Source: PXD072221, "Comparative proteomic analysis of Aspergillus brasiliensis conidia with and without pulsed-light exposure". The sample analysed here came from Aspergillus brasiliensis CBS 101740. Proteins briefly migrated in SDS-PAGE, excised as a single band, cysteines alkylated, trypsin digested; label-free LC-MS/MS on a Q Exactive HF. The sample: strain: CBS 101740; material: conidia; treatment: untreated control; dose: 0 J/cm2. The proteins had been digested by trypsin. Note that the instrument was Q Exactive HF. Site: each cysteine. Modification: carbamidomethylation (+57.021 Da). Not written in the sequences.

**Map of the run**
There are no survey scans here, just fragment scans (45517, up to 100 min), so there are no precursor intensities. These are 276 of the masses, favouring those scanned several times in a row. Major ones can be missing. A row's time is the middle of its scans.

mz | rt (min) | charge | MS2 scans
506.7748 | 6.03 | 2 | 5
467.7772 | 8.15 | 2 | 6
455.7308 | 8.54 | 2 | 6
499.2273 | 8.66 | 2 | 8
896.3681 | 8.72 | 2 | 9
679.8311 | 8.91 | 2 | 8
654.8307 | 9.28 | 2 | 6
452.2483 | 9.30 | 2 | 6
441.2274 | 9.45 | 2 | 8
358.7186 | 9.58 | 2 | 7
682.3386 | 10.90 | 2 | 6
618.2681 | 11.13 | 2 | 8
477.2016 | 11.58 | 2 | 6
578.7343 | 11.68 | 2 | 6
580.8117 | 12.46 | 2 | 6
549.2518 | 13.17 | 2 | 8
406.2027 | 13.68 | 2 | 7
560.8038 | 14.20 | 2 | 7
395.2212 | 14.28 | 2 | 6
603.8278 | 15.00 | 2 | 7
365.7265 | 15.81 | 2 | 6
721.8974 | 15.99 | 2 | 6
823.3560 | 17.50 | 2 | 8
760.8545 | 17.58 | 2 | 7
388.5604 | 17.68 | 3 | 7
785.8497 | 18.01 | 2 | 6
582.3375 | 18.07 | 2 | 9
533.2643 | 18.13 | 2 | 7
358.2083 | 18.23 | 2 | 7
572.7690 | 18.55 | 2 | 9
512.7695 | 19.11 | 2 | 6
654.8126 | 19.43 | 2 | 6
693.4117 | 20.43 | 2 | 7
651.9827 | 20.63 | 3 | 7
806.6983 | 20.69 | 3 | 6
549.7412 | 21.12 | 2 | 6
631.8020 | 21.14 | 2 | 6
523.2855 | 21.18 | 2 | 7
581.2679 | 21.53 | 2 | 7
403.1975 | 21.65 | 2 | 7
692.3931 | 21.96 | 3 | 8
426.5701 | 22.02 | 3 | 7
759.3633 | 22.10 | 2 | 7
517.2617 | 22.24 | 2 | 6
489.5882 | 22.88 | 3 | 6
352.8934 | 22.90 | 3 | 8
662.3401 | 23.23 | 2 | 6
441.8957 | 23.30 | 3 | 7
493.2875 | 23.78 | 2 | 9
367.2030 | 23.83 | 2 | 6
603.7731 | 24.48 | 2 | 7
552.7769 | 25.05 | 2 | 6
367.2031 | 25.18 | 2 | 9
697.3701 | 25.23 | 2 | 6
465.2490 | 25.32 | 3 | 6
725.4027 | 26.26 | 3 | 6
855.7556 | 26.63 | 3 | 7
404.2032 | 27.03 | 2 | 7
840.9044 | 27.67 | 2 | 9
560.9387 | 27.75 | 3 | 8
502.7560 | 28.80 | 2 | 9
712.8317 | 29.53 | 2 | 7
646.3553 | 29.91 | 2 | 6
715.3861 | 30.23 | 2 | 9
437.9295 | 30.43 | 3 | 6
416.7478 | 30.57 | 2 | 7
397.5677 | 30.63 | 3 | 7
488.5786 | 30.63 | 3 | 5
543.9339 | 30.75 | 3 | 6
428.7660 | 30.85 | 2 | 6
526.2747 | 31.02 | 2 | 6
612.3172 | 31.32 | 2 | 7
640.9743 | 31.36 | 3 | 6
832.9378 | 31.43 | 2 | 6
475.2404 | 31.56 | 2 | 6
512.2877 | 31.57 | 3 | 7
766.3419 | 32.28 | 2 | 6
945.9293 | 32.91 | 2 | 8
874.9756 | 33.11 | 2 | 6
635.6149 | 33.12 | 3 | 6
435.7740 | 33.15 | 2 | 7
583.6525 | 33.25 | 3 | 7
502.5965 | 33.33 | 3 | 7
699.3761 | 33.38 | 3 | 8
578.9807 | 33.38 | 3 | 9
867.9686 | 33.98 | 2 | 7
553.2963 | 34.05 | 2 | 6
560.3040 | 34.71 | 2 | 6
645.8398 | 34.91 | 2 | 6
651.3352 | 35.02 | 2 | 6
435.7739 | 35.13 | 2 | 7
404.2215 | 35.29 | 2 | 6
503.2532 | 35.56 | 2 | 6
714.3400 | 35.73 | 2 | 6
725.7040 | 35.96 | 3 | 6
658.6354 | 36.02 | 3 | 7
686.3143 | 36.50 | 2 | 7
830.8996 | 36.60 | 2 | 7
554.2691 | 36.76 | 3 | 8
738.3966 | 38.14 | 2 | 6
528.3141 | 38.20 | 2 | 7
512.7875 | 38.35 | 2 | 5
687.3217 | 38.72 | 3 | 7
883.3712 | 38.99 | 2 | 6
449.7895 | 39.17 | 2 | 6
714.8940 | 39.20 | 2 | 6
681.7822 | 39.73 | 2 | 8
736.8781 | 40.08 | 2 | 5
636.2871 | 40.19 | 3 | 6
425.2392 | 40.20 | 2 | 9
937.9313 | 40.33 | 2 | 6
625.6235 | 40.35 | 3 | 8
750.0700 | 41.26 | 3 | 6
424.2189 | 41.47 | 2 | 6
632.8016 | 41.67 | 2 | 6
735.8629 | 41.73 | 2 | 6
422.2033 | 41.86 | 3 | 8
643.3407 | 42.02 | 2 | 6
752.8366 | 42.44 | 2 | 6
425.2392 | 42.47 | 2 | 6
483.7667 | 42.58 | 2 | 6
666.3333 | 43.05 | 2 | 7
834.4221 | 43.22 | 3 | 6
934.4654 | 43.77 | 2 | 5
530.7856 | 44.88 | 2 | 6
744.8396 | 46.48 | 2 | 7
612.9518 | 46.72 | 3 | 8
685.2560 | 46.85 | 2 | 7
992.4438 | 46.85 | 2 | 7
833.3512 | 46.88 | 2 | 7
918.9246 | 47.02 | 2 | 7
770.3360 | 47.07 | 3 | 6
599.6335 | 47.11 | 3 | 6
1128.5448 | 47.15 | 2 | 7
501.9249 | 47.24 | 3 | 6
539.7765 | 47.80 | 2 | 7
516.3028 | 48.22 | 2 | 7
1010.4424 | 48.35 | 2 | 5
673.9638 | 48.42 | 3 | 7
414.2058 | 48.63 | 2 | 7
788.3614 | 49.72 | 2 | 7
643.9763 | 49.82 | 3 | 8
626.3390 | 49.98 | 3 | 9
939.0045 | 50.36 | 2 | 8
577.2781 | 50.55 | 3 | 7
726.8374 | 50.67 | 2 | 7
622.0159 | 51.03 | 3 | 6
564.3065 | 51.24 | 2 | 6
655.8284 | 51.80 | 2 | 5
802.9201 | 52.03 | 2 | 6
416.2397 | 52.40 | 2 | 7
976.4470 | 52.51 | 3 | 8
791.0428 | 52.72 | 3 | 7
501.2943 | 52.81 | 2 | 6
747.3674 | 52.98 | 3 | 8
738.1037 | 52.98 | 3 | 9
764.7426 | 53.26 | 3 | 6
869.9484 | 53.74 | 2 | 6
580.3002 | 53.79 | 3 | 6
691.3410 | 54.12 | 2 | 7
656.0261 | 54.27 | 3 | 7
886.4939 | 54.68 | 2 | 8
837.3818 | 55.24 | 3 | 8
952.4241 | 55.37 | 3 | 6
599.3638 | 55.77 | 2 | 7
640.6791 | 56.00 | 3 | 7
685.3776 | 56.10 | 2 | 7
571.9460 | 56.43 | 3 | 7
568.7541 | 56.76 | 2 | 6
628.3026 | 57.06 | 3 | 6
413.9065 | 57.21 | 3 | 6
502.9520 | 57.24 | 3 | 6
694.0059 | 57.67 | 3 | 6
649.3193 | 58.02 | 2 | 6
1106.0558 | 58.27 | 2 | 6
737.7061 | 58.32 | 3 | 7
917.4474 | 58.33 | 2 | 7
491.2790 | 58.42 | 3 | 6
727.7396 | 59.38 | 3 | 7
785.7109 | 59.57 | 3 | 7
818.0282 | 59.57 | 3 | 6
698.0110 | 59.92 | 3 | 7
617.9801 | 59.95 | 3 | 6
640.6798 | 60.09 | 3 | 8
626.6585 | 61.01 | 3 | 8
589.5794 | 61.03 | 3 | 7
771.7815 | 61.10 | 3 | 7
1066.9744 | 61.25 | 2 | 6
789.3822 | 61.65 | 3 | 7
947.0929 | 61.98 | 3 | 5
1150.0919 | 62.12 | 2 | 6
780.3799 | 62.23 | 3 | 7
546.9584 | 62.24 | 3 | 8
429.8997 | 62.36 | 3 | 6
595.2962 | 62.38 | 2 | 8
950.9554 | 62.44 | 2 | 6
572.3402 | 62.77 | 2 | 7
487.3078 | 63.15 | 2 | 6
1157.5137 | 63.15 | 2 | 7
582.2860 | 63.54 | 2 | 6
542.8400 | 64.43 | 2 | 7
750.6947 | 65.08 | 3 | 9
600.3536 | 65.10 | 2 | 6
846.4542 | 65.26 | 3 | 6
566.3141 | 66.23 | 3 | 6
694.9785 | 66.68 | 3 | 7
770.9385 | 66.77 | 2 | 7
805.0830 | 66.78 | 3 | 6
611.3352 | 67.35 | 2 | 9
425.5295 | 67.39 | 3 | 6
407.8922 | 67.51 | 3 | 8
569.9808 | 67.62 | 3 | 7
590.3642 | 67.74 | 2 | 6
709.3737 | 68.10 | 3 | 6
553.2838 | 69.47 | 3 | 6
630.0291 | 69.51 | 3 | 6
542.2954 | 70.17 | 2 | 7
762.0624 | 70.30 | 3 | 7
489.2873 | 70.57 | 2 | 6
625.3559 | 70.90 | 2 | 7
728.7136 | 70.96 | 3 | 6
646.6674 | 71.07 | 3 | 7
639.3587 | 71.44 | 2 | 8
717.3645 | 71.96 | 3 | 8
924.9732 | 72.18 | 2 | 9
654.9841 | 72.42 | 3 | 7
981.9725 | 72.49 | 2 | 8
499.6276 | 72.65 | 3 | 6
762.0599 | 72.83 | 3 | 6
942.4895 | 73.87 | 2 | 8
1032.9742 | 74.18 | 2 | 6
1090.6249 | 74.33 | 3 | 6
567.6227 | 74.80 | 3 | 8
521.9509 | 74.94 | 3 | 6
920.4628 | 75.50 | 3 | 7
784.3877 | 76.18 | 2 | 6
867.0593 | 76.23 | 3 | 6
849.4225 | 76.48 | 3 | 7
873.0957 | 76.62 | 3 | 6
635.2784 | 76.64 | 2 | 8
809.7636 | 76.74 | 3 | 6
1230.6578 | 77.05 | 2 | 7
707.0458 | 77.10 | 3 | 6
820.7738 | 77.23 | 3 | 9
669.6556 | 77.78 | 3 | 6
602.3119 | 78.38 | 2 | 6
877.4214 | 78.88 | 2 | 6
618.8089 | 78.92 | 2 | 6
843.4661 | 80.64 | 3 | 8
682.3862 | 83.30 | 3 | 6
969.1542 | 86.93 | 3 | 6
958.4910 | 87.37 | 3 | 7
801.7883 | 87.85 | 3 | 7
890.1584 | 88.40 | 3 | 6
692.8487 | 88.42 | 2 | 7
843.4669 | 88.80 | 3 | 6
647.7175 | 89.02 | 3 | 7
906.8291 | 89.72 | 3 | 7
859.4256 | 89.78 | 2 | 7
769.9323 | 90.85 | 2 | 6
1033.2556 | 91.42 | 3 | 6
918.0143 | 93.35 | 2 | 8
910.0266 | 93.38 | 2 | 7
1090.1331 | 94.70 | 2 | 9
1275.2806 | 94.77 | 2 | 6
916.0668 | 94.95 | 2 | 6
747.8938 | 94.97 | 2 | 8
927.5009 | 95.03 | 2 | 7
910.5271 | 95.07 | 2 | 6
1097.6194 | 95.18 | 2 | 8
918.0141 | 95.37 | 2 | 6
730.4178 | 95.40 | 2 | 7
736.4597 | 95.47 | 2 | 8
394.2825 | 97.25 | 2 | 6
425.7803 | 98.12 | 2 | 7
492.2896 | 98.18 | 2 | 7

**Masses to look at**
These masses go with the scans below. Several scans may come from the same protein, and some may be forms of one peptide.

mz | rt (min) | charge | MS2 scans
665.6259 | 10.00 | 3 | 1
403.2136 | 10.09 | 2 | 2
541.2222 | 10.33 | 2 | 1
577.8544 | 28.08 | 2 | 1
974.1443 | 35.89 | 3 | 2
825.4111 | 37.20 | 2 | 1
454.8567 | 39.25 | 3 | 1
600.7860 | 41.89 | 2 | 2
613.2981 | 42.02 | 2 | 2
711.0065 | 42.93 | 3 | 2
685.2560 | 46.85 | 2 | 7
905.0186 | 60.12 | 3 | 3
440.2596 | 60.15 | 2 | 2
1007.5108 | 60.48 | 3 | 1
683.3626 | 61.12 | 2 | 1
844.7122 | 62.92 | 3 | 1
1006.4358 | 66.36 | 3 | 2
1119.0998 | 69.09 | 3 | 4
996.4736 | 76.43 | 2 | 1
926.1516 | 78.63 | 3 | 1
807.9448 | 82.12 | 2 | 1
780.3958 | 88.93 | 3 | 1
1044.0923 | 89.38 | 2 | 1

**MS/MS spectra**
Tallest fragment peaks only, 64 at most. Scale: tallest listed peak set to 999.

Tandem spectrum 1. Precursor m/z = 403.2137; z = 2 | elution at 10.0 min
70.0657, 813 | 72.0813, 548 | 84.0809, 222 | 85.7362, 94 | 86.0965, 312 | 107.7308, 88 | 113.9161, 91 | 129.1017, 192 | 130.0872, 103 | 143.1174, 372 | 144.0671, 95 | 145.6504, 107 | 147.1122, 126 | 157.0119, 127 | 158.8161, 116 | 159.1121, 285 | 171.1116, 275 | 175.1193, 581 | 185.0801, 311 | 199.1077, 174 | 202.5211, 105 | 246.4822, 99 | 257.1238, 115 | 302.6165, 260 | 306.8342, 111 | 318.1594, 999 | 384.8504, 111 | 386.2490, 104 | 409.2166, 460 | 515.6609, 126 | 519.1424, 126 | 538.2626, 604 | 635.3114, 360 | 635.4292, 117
Proposed peptide: VAPEYAR
Confidence in the match: probable
Close rivals: nothing close
Source protein: Catalase core domain-containing protein (ASPBRDRAFT_208500, A0A1L9UDN4)
Identified fragments:
318.16: y5++
70.07: imm P
538.26: y4
175.12: y1
72.08: imm V
409.22: y3
143.12: a2
635.31: y5
171.11: b2

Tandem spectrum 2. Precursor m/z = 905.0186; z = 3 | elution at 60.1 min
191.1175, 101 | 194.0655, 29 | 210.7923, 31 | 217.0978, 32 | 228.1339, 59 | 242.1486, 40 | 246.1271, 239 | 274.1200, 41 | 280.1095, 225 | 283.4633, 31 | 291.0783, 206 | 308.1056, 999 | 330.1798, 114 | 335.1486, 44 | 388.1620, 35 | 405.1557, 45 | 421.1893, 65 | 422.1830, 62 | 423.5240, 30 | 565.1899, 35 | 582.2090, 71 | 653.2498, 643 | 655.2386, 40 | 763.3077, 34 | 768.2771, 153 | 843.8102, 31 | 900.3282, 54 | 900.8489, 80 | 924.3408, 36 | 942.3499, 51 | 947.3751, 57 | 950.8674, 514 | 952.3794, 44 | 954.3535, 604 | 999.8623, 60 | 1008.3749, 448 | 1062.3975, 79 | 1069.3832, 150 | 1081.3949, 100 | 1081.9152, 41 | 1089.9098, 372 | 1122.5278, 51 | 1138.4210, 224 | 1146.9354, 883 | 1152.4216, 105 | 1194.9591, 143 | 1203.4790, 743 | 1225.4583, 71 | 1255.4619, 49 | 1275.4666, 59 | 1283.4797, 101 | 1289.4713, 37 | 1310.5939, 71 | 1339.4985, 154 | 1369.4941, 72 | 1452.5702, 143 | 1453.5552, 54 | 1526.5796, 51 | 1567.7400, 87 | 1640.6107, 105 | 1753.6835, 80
Proposed peptide: FCINYDTNCRNWDWDACSCR
Confidence in the match: secure
Close rivals: nothing close
Source protein: Uncharacterized protein (ASPBRDRAFT_78115, A0A1L9U876)
Identified fragments:
308.11: b2
1146.94: y17++
1203.48: y18++
653.25: y5
954.35: y7
950.87: y14++
1008.37: y15++
1089.91: y16++
246.13: int CI-CO
280.11: a2
1138.42: y17-NH3++
768.28: y6
1069.38: y8
1194.96: y18-NH3++
1283.48: y19++
1081.39: y16-NH3++
1369.49: y10
582.21: y4
421.19: b3
422.18: y3
999.86: y15-NH3++
228.13: int IN
900.33: y13++
942.35: y14-NH3++
1255.46: y9
405.16: y3-NH3
335.15: y2
274.12: int CI
565.19: y4-NH3
388.16: int CIN
763.31: y11++

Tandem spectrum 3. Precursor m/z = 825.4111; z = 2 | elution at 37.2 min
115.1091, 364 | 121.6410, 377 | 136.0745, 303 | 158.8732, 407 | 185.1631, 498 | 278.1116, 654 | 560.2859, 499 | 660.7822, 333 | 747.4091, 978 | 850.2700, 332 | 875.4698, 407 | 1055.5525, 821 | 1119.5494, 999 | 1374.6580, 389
Proposed peptide: LVGTCPM[Oxidation]QPVYNVR
Confidence in the match: uncertain
Close rivals: nothing close
Source protein: Catalase core domain-containing protein (ASPBRDRAFT_208500, A0A1L9UDN4), if the peptide is right
Identified fragments:
1119.55: y9
747.41: y6
278.11: int YN
560.29: y9++
185.16: a2
875.47: y7
136.07: imm Y

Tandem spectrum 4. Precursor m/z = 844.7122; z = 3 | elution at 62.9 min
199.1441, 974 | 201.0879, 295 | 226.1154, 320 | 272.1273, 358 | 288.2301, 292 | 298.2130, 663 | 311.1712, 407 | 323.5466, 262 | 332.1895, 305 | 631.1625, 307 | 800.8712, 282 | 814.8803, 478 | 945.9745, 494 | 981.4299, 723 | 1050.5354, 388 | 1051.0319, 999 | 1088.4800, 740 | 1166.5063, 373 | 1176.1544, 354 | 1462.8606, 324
Proposed peptide: EAGVDVSEQERFENDFTTAMEK
Confidence in the match: uncertain
Close rivals: nothing close
Source protein: Aspartate--tRNA ligase, cytoplasmic (ASPBRDRAFT_123323, A0A1L9ULU7), if the peptide is right
Identified fragments:
1088.48: y18++
981.43: y16++
1166.51: y20++
201.09: b2

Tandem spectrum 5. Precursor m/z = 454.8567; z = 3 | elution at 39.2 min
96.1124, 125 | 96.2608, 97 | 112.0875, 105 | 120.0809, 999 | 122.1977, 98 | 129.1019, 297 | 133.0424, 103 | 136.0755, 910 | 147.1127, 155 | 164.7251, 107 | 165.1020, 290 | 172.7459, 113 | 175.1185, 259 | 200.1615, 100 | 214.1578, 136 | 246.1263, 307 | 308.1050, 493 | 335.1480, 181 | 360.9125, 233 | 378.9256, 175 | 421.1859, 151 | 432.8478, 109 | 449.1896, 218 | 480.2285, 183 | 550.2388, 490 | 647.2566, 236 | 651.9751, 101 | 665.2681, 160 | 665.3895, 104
Compared with scan 2, the neutral mass is about 1350.49 Da lighter. Shared peaks include scan 2's b2, b3 and y2.
Proposed peptide: FCINYDTNCR
Confidence in the match: secure
Close rivals: nothing close
Source protein: Uncharacterized protein (ASPBRDRAFT_78115, A0A1L9U876)
Identified fragments:
120.08: imm F
136.08: imm Y
308.11: b2
550.24: y4
175.12: y1
647.26: y5-H2O
449.19: y3
335.15: y2
665.27: y5
421.19: b3
112.09: imm R-NH3
133.04: imm C(cam)

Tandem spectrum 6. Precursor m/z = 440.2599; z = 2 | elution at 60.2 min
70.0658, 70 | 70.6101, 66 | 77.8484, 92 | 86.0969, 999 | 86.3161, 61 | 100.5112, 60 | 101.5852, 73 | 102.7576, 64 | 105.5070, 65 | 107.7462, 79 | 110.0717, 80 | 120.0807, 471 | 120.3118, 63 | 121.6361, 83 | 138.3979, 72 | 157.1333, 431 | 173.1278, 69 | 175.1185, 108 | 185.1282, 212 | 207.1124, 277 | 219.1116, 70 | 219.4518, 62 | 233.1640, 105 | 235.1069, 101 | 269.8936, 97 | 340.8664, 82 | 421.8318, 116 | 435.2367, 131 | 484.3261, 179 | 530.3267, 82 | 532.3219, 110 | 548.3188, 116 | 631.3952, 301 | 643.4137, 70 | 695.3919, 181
Proposed peptide: LAFLM[Oxidation]LR
Confidence in the match: probable
Close rivals: nothing close
Source protein: Aspartate--tRNA ligase, cytoplasmic (ASPBRDRAFT_123323, A0A1L9ULU7)
Identified fragments:
86.10: imm L/I
120.08: imm F
157.13: a2
631.40: y5-CH4SO
185.13: b2
695.39: y5
484.33: y4-CH4SO
435.24: y3
548.32: y4
175.12: y1
219.11: int AF

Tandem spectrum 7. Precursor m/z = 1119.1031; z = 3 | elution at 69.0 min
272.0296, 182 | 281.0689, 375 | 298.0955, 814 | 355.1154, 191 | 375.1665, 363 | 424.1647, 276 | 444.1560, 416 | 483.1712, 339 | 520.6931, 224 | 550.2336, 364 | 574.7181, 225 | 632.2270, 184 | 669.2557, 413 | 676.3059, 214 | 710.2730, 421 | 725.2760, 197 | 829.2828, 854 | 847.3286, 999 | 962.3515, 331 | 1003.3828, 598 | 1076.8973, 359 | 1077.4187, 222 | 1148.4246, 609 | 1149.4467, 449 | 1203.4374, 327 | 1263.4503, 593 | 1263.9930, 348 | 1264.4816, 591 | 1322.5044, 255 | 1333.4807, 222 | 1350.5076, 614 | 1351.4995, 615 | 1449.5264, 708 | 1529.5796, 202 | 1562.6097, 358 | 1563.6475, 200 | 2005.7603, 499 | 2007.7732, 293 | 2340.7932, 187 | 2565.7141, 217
Proposed peptide: CHGQWCPNYFPGCEIWDWDHCTCGGR
Confidence in the match: secure
Close rivals: nothing close
Source protein: Uncharacterized protein (ASPBRDRAFT_78115, A0A1L9U876)
Identified fragments:
847.33: y7
829.28: b6
298.10: b2
1449.53: y11
1351.50: b10 M+1
1350.51: b10
1148.42: y9
1003.38: y16++
1263.45: y10
2005.76: y16
1149.45: y18-H2O++
710.27: y6
669.26: b5
550.23: y5
375.17: int PNY
1562.61: y12
1263.99: y20++
483.17: b4
962.35: y8
1203.44: b9
424.16: y7++
1322.50: a10
574.72: y9++
520.69: b8++
1333.48: b10-NH3
676.31: int PNYFPG
1529.58: y24++
725.28: y11++
355.12: b3
632.23: y10++

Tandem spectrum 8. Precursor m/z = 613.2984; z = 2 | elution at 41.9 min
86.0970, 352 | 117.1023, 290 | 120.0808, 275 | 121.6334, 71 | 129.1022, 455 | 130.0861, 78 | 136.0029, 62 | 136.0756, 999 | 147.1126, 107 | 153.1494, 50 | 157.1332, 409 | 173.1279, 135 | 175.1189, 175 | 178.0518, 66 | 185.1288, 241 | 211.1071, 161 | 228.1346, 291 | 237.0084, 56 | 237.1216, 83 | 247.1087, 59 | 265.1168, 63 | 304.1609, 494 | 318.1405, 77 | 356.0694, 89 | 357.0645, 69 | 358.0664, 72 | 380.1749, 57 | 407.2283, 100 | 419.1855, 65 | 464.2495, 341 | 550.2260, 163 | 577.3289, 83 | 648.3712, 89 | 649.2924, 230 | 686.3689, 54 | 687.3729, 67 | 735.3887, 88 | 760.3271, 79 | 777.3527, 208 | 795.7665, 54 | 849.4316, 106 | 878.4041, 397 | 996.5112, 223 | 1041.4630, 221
Proposed peptide: ALYTQVMDER
Confidence in the match: secure
Close rivals: nothing close
Source protein: Catalase core domain-containing protein (ASPBRDRAFT_208500, A0A1L9UDN4)
Identified fragments:
136.08: imm Y
304.16: y2
157.13: a2
878.40: y7
86.10: imm L/I
228.13: int QV
185.13: b2
649.29: y5
1041.46: y8
777.35: y6
175.12: y1
550.23: y4
237.12: int YT-CO
760.33: y6-NH3
419.19: y3
265.12: int YT
247.11: int YT-H2O
380.17: y6-H2O++

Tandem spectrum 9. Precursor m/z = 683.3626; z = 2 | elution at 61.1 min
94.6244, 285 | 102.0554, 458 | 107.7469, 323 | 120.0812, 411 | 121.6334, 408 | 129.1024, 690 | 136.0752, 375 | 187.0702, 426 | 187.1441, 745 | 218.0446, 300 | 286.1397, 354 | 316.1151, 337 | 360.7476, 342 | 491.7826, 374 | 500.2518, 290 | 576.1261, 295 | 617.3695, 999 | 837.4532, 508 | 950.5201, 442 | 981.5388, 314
Proposed peptide: VGEELGYPLM[Oxidation]LK at M+1
Confidence in the match: probable
Close rivals: nothing close
Source protein: Phosphoribosylaminoimidazole carboxylase (ASPBRDRAFT_27719, A0A1L9USV3)
Identified fragments:
617.37: y5
129.10: a2
837.45: y7
102.06: imm E
950.52: y8
136.08: imm Y
286.14: b3
316.12: int GEE

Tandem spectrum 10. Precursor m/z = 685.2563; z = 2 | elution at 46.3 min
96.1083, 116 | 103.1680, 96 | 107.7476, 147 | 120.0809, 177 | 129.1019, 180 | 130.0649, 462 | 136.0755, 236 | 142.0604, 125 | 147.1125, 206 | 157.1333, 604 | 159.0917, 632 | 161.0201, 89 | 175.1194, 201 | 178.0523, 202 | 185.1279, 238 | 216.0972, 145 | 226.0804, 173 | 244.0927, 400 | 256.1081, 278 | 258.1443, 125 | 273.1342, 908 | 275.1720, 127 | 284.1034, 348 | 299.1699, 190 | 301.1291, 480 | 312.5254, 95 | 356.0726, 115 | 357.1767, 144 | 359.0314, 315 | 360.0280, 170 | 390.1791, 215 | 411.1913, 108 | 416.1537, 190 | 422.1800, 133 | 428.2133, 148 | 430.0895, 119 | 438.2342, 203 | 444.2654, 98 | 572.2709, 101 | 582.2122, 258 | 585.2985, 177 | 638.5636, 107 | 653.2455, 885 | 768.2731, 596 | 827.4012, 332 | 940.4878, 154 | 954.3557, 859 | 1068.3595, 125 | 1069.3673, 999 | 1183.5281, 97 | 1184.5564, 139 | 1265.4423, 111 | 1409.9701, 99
Relative to scan 2, this peptide measures about 1343.54 Da lighter. Recurring here: that scan's y3, y4, y5, y6, y7 and y8.
Proposed peptide: NWDWDACSCR
Confidence in the match: secure
Close rivals: nothing close
Source protein: Uncharacterized protein (ASPBRDRAFT_78115, A0A1L9U876)
Identified fragments:
1069.37: y8
273.13: a2
653.25: y5
954.36: y7
159.09: imm W
768.27: y6
301.13: b2
284.10: b2-NH3
582.21: y4
175.12: y1
416.15: b3
422.18: y3
Looks chimeric with: ALNEINQFYQK (2+), giving y1 147.11, b2 185.13, y2 275.17, b3 299.17, b4 428.21, y3 438.23, y4 585.30, y6 827.40, y7 940.49

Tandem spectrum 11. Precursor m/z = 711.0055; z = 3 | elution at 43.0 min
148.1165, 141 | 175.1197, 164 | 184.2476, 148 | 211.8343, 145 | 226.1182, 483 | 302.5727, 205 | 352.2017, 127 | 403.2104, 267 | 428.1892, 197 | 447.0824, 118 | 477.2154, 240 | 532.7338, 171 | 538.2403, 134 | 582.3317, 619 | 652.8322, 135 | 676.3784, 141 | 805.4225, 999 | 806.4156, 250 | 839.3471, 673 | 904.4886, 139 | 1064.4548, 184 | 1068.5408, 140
Proposed peptide: VDANHGMNPQYVPNSFVNK
Confidence in the match: uncertain
Close rivals: nothing close
Source protein: Catalase core domain-containing protein (ASPBRDRAFT_208500, A0A1L9UDN4), if the peptide is right
Identified fragments:
805.42: y7
839.35: b8
226.12: int PQ
403.21: y7++
1064.45: b10
532.73: b10++
904.49: y8

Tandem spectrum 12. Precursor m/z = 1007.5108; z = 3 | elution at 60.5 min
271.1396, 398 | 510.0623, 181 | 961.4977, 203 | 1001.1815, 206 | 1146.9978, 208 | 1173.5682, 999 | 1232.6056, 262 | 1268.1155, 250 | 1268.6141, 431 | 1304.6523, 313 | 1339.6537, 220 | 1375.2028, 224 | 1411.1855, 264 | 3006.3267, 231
Proposed peptide: AQAAAAAADDTAKDLYGKIPDSEDVIAATR at M+2
Confidence in the match: uncertain
Close rivals: nothing close
Source protein: Aspartate--tRNA ligase, cytoplasmic (ASPBRDRAFT_123323, A0A1L9ULU7), if the peptide is right
Identified fragments:
1173.57: y11
1268.61: y24++ M+1
271.14: b3
1232.61: y23++
1268.12: y24++
961.50: y9

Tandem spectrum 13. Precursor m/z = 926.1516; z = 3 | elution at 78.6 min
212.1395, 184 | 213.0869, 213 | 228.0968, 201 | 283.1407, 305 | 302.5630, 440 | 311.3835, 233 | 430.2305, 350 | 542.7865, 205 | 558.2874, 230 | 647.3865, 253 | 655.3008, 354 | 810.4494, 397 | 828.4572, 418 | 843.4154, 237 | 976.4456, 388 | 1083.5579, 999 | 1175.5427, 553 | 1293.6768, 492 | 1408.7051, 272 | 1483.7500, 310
Proposed peptide: HIVLTTYPGQSGIDPIPLEWGAPDAK at M+1
Confidence in the match: uncertain
Close rivals: nothing close
Source protein: Aldolase (ASPBRDRAFT_134899, A0A1L9U838), if the peptide is right
Identified fragments:
1083.56: y10
1293.68: y12
828.46: b7
810.45: b7-H2O
430.23: y4
283.14: int PGQ
1408.71: y13
647.39: b6-H2O
558.29: y6
213.09: int DP

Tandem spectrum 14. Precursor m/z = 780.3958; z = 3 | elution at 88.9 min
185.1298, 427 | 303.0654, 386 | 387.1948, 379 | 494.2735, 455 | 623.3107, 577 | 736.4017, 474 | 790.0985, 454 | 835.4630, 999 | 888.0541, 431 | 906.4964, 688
Proposed peptide: M[Oxidation]SEQLLEASDLSLAVLETAFR
Confidence in the match: probable
Close rivals: nothing close
Source protein: Nucleoporin Nup133/Nup155-like N-terminal domain-containing protein (ASPBRDRAFT_196990, A0A1L9UIL5)
Identified fragments:
835.46: y7
906.50: y8
623.31: y5
736.40: y6
494.27: y4

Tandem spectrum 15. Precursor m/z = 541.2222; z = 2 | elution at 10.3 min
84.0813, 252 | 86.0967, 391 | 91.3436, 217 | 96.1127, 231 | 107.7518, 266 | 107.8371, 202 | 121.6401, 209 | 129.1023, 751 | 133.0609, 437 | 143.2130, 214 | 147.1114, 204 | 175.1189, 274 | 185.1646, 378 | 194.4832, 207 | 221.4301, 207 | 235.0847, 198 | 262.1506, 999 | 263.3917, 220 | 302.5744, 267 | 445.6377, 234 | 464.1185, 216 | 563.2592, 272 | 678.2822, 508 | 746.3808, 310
Proposed peptide: DCKDWDSR
Confidence in the match: secure
Close rivals: nothing close
Source protein: Uncharacterized protein (ASPBRDRAFT_78115, A0A1L9U876)
Identified fragments:
262.15: y2
678.28: y5
175.12: y1
563.26: y4
84.08: imm K-NH3

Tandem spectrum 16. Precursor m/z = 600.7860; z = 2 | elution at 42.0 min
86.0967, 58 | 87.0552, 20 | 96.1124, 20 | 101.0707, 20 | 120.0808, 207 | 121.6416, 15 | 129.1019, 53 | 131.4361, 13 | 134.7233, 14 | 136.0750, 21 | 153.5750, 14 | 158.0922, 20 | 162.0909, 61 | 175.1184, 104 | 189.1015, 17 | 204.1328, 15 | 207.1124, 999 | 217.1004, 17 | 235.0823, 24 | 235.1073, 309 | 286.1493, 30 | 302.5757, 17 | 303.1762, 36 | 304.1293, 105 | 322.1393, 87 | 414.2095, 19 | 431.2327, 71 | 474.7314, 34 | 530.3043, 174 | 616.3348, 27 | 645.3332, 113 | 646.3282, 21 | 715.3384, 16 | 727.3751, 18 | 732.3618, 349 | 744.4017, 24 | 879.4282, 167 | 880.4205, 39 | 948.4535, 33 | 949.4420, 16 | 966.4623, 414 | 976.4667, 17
Proposed peptide: SFSFSDVQQR
Confidence in the match: secure
Close rivals: nothing close
Source protein: Catalase core domain-containing protein (ASPBRDRAFT_208500, A0A1L9UDN4)
Identified fragments:
207.11: a2
966.46: y8
732.36: y6
235.11: b2
120.08: imm F
530.30: y4
879.43: y7
645.33: y5
304.13: b3-H2O
175.12: y1
322.14: b3
431.23: y3
303.18: y2
474.73: y8-H2O++
948.45: y8-H2O
286.15: y2-NH3
101.07: imm Q
158.09: y1-NH3
414.21: y3-NH3
949.44: y8-NH3
715.34: y6-NH3

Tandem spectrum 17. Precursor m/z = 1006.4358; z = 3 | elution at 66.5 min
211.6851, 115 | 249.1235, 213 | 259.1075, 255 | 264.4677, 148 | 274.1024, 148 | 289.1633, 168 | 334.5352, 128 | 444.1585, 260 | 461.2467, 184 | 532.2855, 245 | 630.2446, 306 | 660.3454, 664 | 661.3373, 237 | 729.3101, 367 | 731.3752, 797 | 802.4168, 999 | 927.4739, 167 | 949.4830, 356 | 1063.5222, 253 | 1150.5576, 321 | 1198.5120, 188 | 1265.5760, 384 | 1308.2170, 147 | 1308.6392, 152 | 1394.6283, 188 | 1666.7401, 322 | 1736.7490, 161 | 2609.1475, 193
Proposed peptide: not identified

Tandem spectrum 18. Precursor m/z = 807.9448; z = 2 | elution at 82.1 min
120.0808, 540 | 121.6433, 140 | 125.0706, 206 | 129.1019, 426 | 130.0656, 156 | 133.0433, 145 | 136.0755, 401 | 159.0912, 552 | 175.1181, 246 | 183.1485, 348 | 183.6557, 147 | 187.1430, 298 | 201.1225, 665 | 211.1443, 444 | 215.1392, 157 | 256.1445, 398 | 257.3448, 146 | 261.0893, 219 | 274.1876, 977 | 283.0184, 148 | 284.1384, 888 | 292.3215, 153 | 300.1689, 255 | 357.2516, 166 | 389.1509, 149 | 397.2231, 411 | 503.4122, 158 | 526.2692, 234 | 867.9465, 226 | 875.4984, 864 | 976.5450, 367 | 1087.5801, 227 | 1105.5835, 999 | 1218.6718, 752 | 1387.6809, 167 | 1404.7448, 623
Proposed peptide: IPWIETPIIYDVR
Confidence in the match: secure
Close rivals: nothing close
Source protein: Prohibitin (ASPBRDRAFT_47879, A0A1L9U6N9)
Identified fragments:
1105.58: y9
274.19: y2
284.14: int PW
875.50: y7
1218.67: y10
1404.74: y11
159.09: imm W
211.14: b2
397.22: b3
136.08: imm Y
256.14: int PW-CO
976.55: y8
183.15: a2
300.17: int WI
175.12: y1
526.27: int PWIE
1087.58: y9-H2O

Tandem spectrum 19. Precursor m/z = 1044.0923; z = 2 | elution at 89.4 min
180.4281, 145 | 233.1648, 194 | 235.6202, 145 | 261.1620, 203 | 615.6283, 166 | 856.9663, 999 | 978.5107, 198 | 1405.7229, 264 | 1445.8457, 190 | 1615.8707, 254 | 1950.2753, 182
Proposed peptide: IFLPPIGGLTVYIFGPPER at M+1
Confidence in the match: probable
Close rivals: nothing close
Source protein: Aldolase (ASPBRDRAFT_134899, A0A1L9U838)
Identified fragments:
856.97: y16++
1405.72: y13
1615.87: y15
261.16: b2
978.51: y8
233.16: a2

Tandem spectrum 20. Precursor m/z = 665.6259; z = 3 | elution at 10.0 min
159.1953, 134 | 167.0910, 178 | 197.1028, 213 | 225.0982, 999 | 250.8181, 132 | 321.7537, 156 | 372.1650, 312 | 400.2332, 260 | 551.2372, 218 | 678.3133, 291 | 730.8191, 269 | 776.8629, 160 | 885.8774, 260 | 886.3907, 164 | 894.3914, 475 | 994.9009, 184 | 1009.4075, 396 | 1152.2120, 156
Proposed peptide: SHFYHEGKDSEYDQPR
Confidence in the match: probable
Close rivals: nothing close
Source protein: Catalase core domain-containing protein (ASPBRDRAFT_208500, A0A1L9UDN4)
Identified fragments:
225.10: b2
894.39: y7
1009.41: y8
372.17: b3
678.31: y5
730.82: y12++
400.23: y3
885.88: y14++
551.24: b9++
197.10: a2

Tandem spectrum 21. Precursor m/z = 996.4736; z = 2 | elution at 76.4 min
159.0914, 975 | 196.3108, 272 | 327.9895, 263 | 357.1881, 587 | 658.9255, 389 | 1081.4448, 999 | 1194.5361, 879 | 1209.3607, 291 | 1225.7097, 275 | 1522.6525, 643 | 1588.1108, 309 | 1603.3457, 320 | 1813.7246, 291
Proposed peptide: LGWINDVIGENDYEGAAR
Confidence in the match: uncertain
Close rivals: nothing close
Source protein: Nucleoporin Nup133/Nup155-like N-terminal domain-containing protein (ASPBRDRAFT_196990, A0A1L9UIL5), if the peptide is right
Identified fragments:
1081.44: y10
159.09: imm W
1194.54: y11
1522.65: y14
357.19: b3

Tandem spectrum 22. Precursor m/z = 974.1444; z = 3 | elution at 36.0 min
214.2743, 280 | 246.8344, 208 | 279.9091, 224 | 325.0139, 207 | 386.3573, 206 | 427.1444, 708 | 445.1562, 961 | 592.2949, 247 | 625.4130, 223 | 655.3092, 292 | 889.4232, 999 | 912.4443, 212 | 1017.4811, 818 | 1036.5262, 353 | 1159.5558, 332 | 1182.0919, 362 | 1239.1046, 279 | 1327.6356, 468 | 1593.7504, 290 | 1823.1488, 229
Proposed peptide: [Acetyl]-ADSELPTRPKPEETPAAAGAPAEGAETSK
Confidence in the match: probable
Close rivals: nothing close
Source protein: Aspartate--tRNA ligase, cytoplasmic (ASPBRDRAFT_123323, A0A1L9ULU7)
Identified fragments:
889.42: y9
445.16: b4
1017.48: y11
427.14: b4-H2O
1327.64: y15
1182.09: y24++
1159.56: y13
1593.75: b14
592.29: y6
912.44: b8

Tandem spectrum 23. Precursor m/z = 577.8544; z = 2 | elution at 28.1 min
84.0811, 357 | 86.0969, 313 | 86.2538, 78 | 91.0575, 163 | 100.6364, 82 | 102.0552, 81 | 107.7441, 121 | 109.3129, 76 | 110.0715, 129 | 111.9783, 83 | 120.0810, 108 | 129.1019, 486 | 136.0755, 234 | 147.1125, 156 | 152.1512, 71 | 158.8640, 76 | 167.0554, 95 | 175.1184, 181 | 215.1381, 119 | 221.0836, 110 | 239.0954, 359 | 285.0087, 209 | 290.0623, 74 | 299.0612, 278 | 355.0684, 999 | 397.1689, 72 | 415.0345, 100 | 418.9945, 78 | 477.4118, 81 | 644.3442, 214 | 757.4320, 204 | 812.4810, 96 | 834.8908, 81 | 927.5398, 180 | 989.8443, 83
Proposed peptide: KVGILGGGQLGR
Confidence in the match: probable
Close rivals: nothing close
Source protein: Phosphoribosylaminoimidazole carboxylase (ASPBRDRAFT_27719, A0A1L9USV3)
Identified fragments:
84.08: imm K-NH3
86.10: imm L/I
644.34: y7
757.43: y8
175.12: y1
927.54: y10

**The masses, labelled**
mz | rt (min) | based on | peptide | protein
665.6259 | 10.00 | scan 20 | SHFYHEGKDSEYDQPR | Catalase core domain-containing protein (A0A1L9UDN4)
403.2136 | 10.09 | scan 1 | VAPEYAR | Catalase core domain-containing protein (A0A1L9UDN4)
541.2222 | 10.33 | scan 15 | DCKDWDSR | Uncharacterized protein (A0A1L9U876)
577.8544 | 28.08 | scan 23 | KVGILGGGQLGR | Phosphoribosylaminoimidazole carboxylase (A0A1L9USV3)
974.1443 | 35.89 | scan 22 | [Acetyl]-ADSELPTRPKPEETPAAAGAPAEGAETSK | Aspartate--tRNA ligase, cytoplasmic (A0A1L9ULU7)
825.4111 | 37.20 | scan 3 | LVGTCPM[Oxidation]QPVYNVR (uncertain) | Catalase core domain-containing protein (A0A1L9UDN4), if the peptide is right
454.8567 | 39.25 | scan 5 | FCINYDTNCR | Uncharacterized protein (A0A1L9U876)
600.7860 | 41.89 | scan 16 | SFSFSDVQQR | Catalase core domain-containing protein (A0A1L9UDN4)
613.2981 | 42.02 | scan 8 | ALYTQVMDER | Catalase core domain-containing protein (A0A1L9UDN4)
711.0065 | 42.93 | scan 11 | VDANHGMNPQYVPNSFVNK (uncertain) | Catalase core domain-containing protein (A0A1L9UDN4), if the peptide is right
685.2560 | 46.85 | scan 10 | NWDWDACSCR | Uncharacterized protein (A0A1L9U876)
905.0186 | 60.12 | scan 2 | FCINYDTNCRNWDWDACSCR | Uncharacterized protein (A0A1L9U876)
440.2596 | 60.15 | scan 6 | LAFLM[Oxidation]LR | Aspartate--tRNA ligase, cytoplasmic (A0A1L9ULU7)
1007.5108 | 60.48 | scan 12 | AQAAAAAADDTAKDLYGKIPDSEDVIAATR at M+2 (uncertain) | Aspartate--tRNA ligase, cytoplasmic (A0A1L9ULU7), if the peptide is right
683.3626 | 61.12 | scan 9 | VGEELGYPLM[Oxidation]LK at M+1 | Phosphoribosylaminoimidazole carboxylase (A0A1L9USV3)
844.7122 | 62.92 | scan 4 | EAGVDVSEQERFENDFTTAMEK (uncertain) | Aspartate--tRNA ligase, cytoplasmic (A0A1L9ULU7), if the peptide is right
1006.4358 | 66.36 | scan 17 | not assigned | -
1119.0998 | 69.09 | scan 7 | CHGQWCPNYFPGCEIWDWDHCTCGGR | Uncharacterized protein (A0A1L9U876)
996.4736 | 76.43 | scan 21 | LGWINDVIGENDYEGAAR (uncertain) | Nucleoporin Nup133/Nup155-like N-terminal domain-containing protein (A0A1L9UIL5), if the peptide is right
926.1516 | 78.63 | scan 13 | HIVLTTYPGQSGIDPIPLEWGAPDAK at M+1 (uncertain) | Aldolase (A0A1L9U838), if the peptide is right
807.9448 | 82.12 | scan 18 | IPWIETPIIYDVR | Prohibitin (A0A1L9U6N9)
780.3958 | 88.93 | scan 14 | M[Oxidation]SEQLLEASDLSLAVLETAFR | Nucleoporin Nup133/Nup155-like N-terminal domain-containing protein (A0A1L9UIL5)
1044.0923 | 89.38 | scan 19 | IFLPPIGGLTVYIFGPPER at M+1 | Aldolase (A0A1L9U838)

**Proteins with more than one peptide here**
- Scans 1, 8, 16 and 20: 4 peptides of Catalase core domain-containing protein (ASPBRDRAFT_208500, A0A1L9UDN4). These scans cover residues 448-473, 505-511 and 521-530 of its 566 residues. Scans 3 and 11 may belong here too.
- Scans 2, 5, 7, 10 and 15: 5 peptides of Uncharacterized protein (ASPBRDRAFT_78115, A0A1L9U876). These scans cover residues 49-56 and 204-249 of its 249 residues.
- Scans 6 and 22: 2 peptides of Aspartate--tRNA ligase, cytoplasmic (ASPBRDRAFT_123323, A0A1L9ULU7). These scans cover residues 2-30 and 117-123 of its 559 residues. Scans 4 and 12 may belong here too.
- Scans 9 and 23: 2 peptides of Phosphoribosylaminoimidazole carboxylase (ASPBRDRAFT_27719, A0A1L9USV3). These scans cover residues 6-17 and 135-146 of its 572 residues.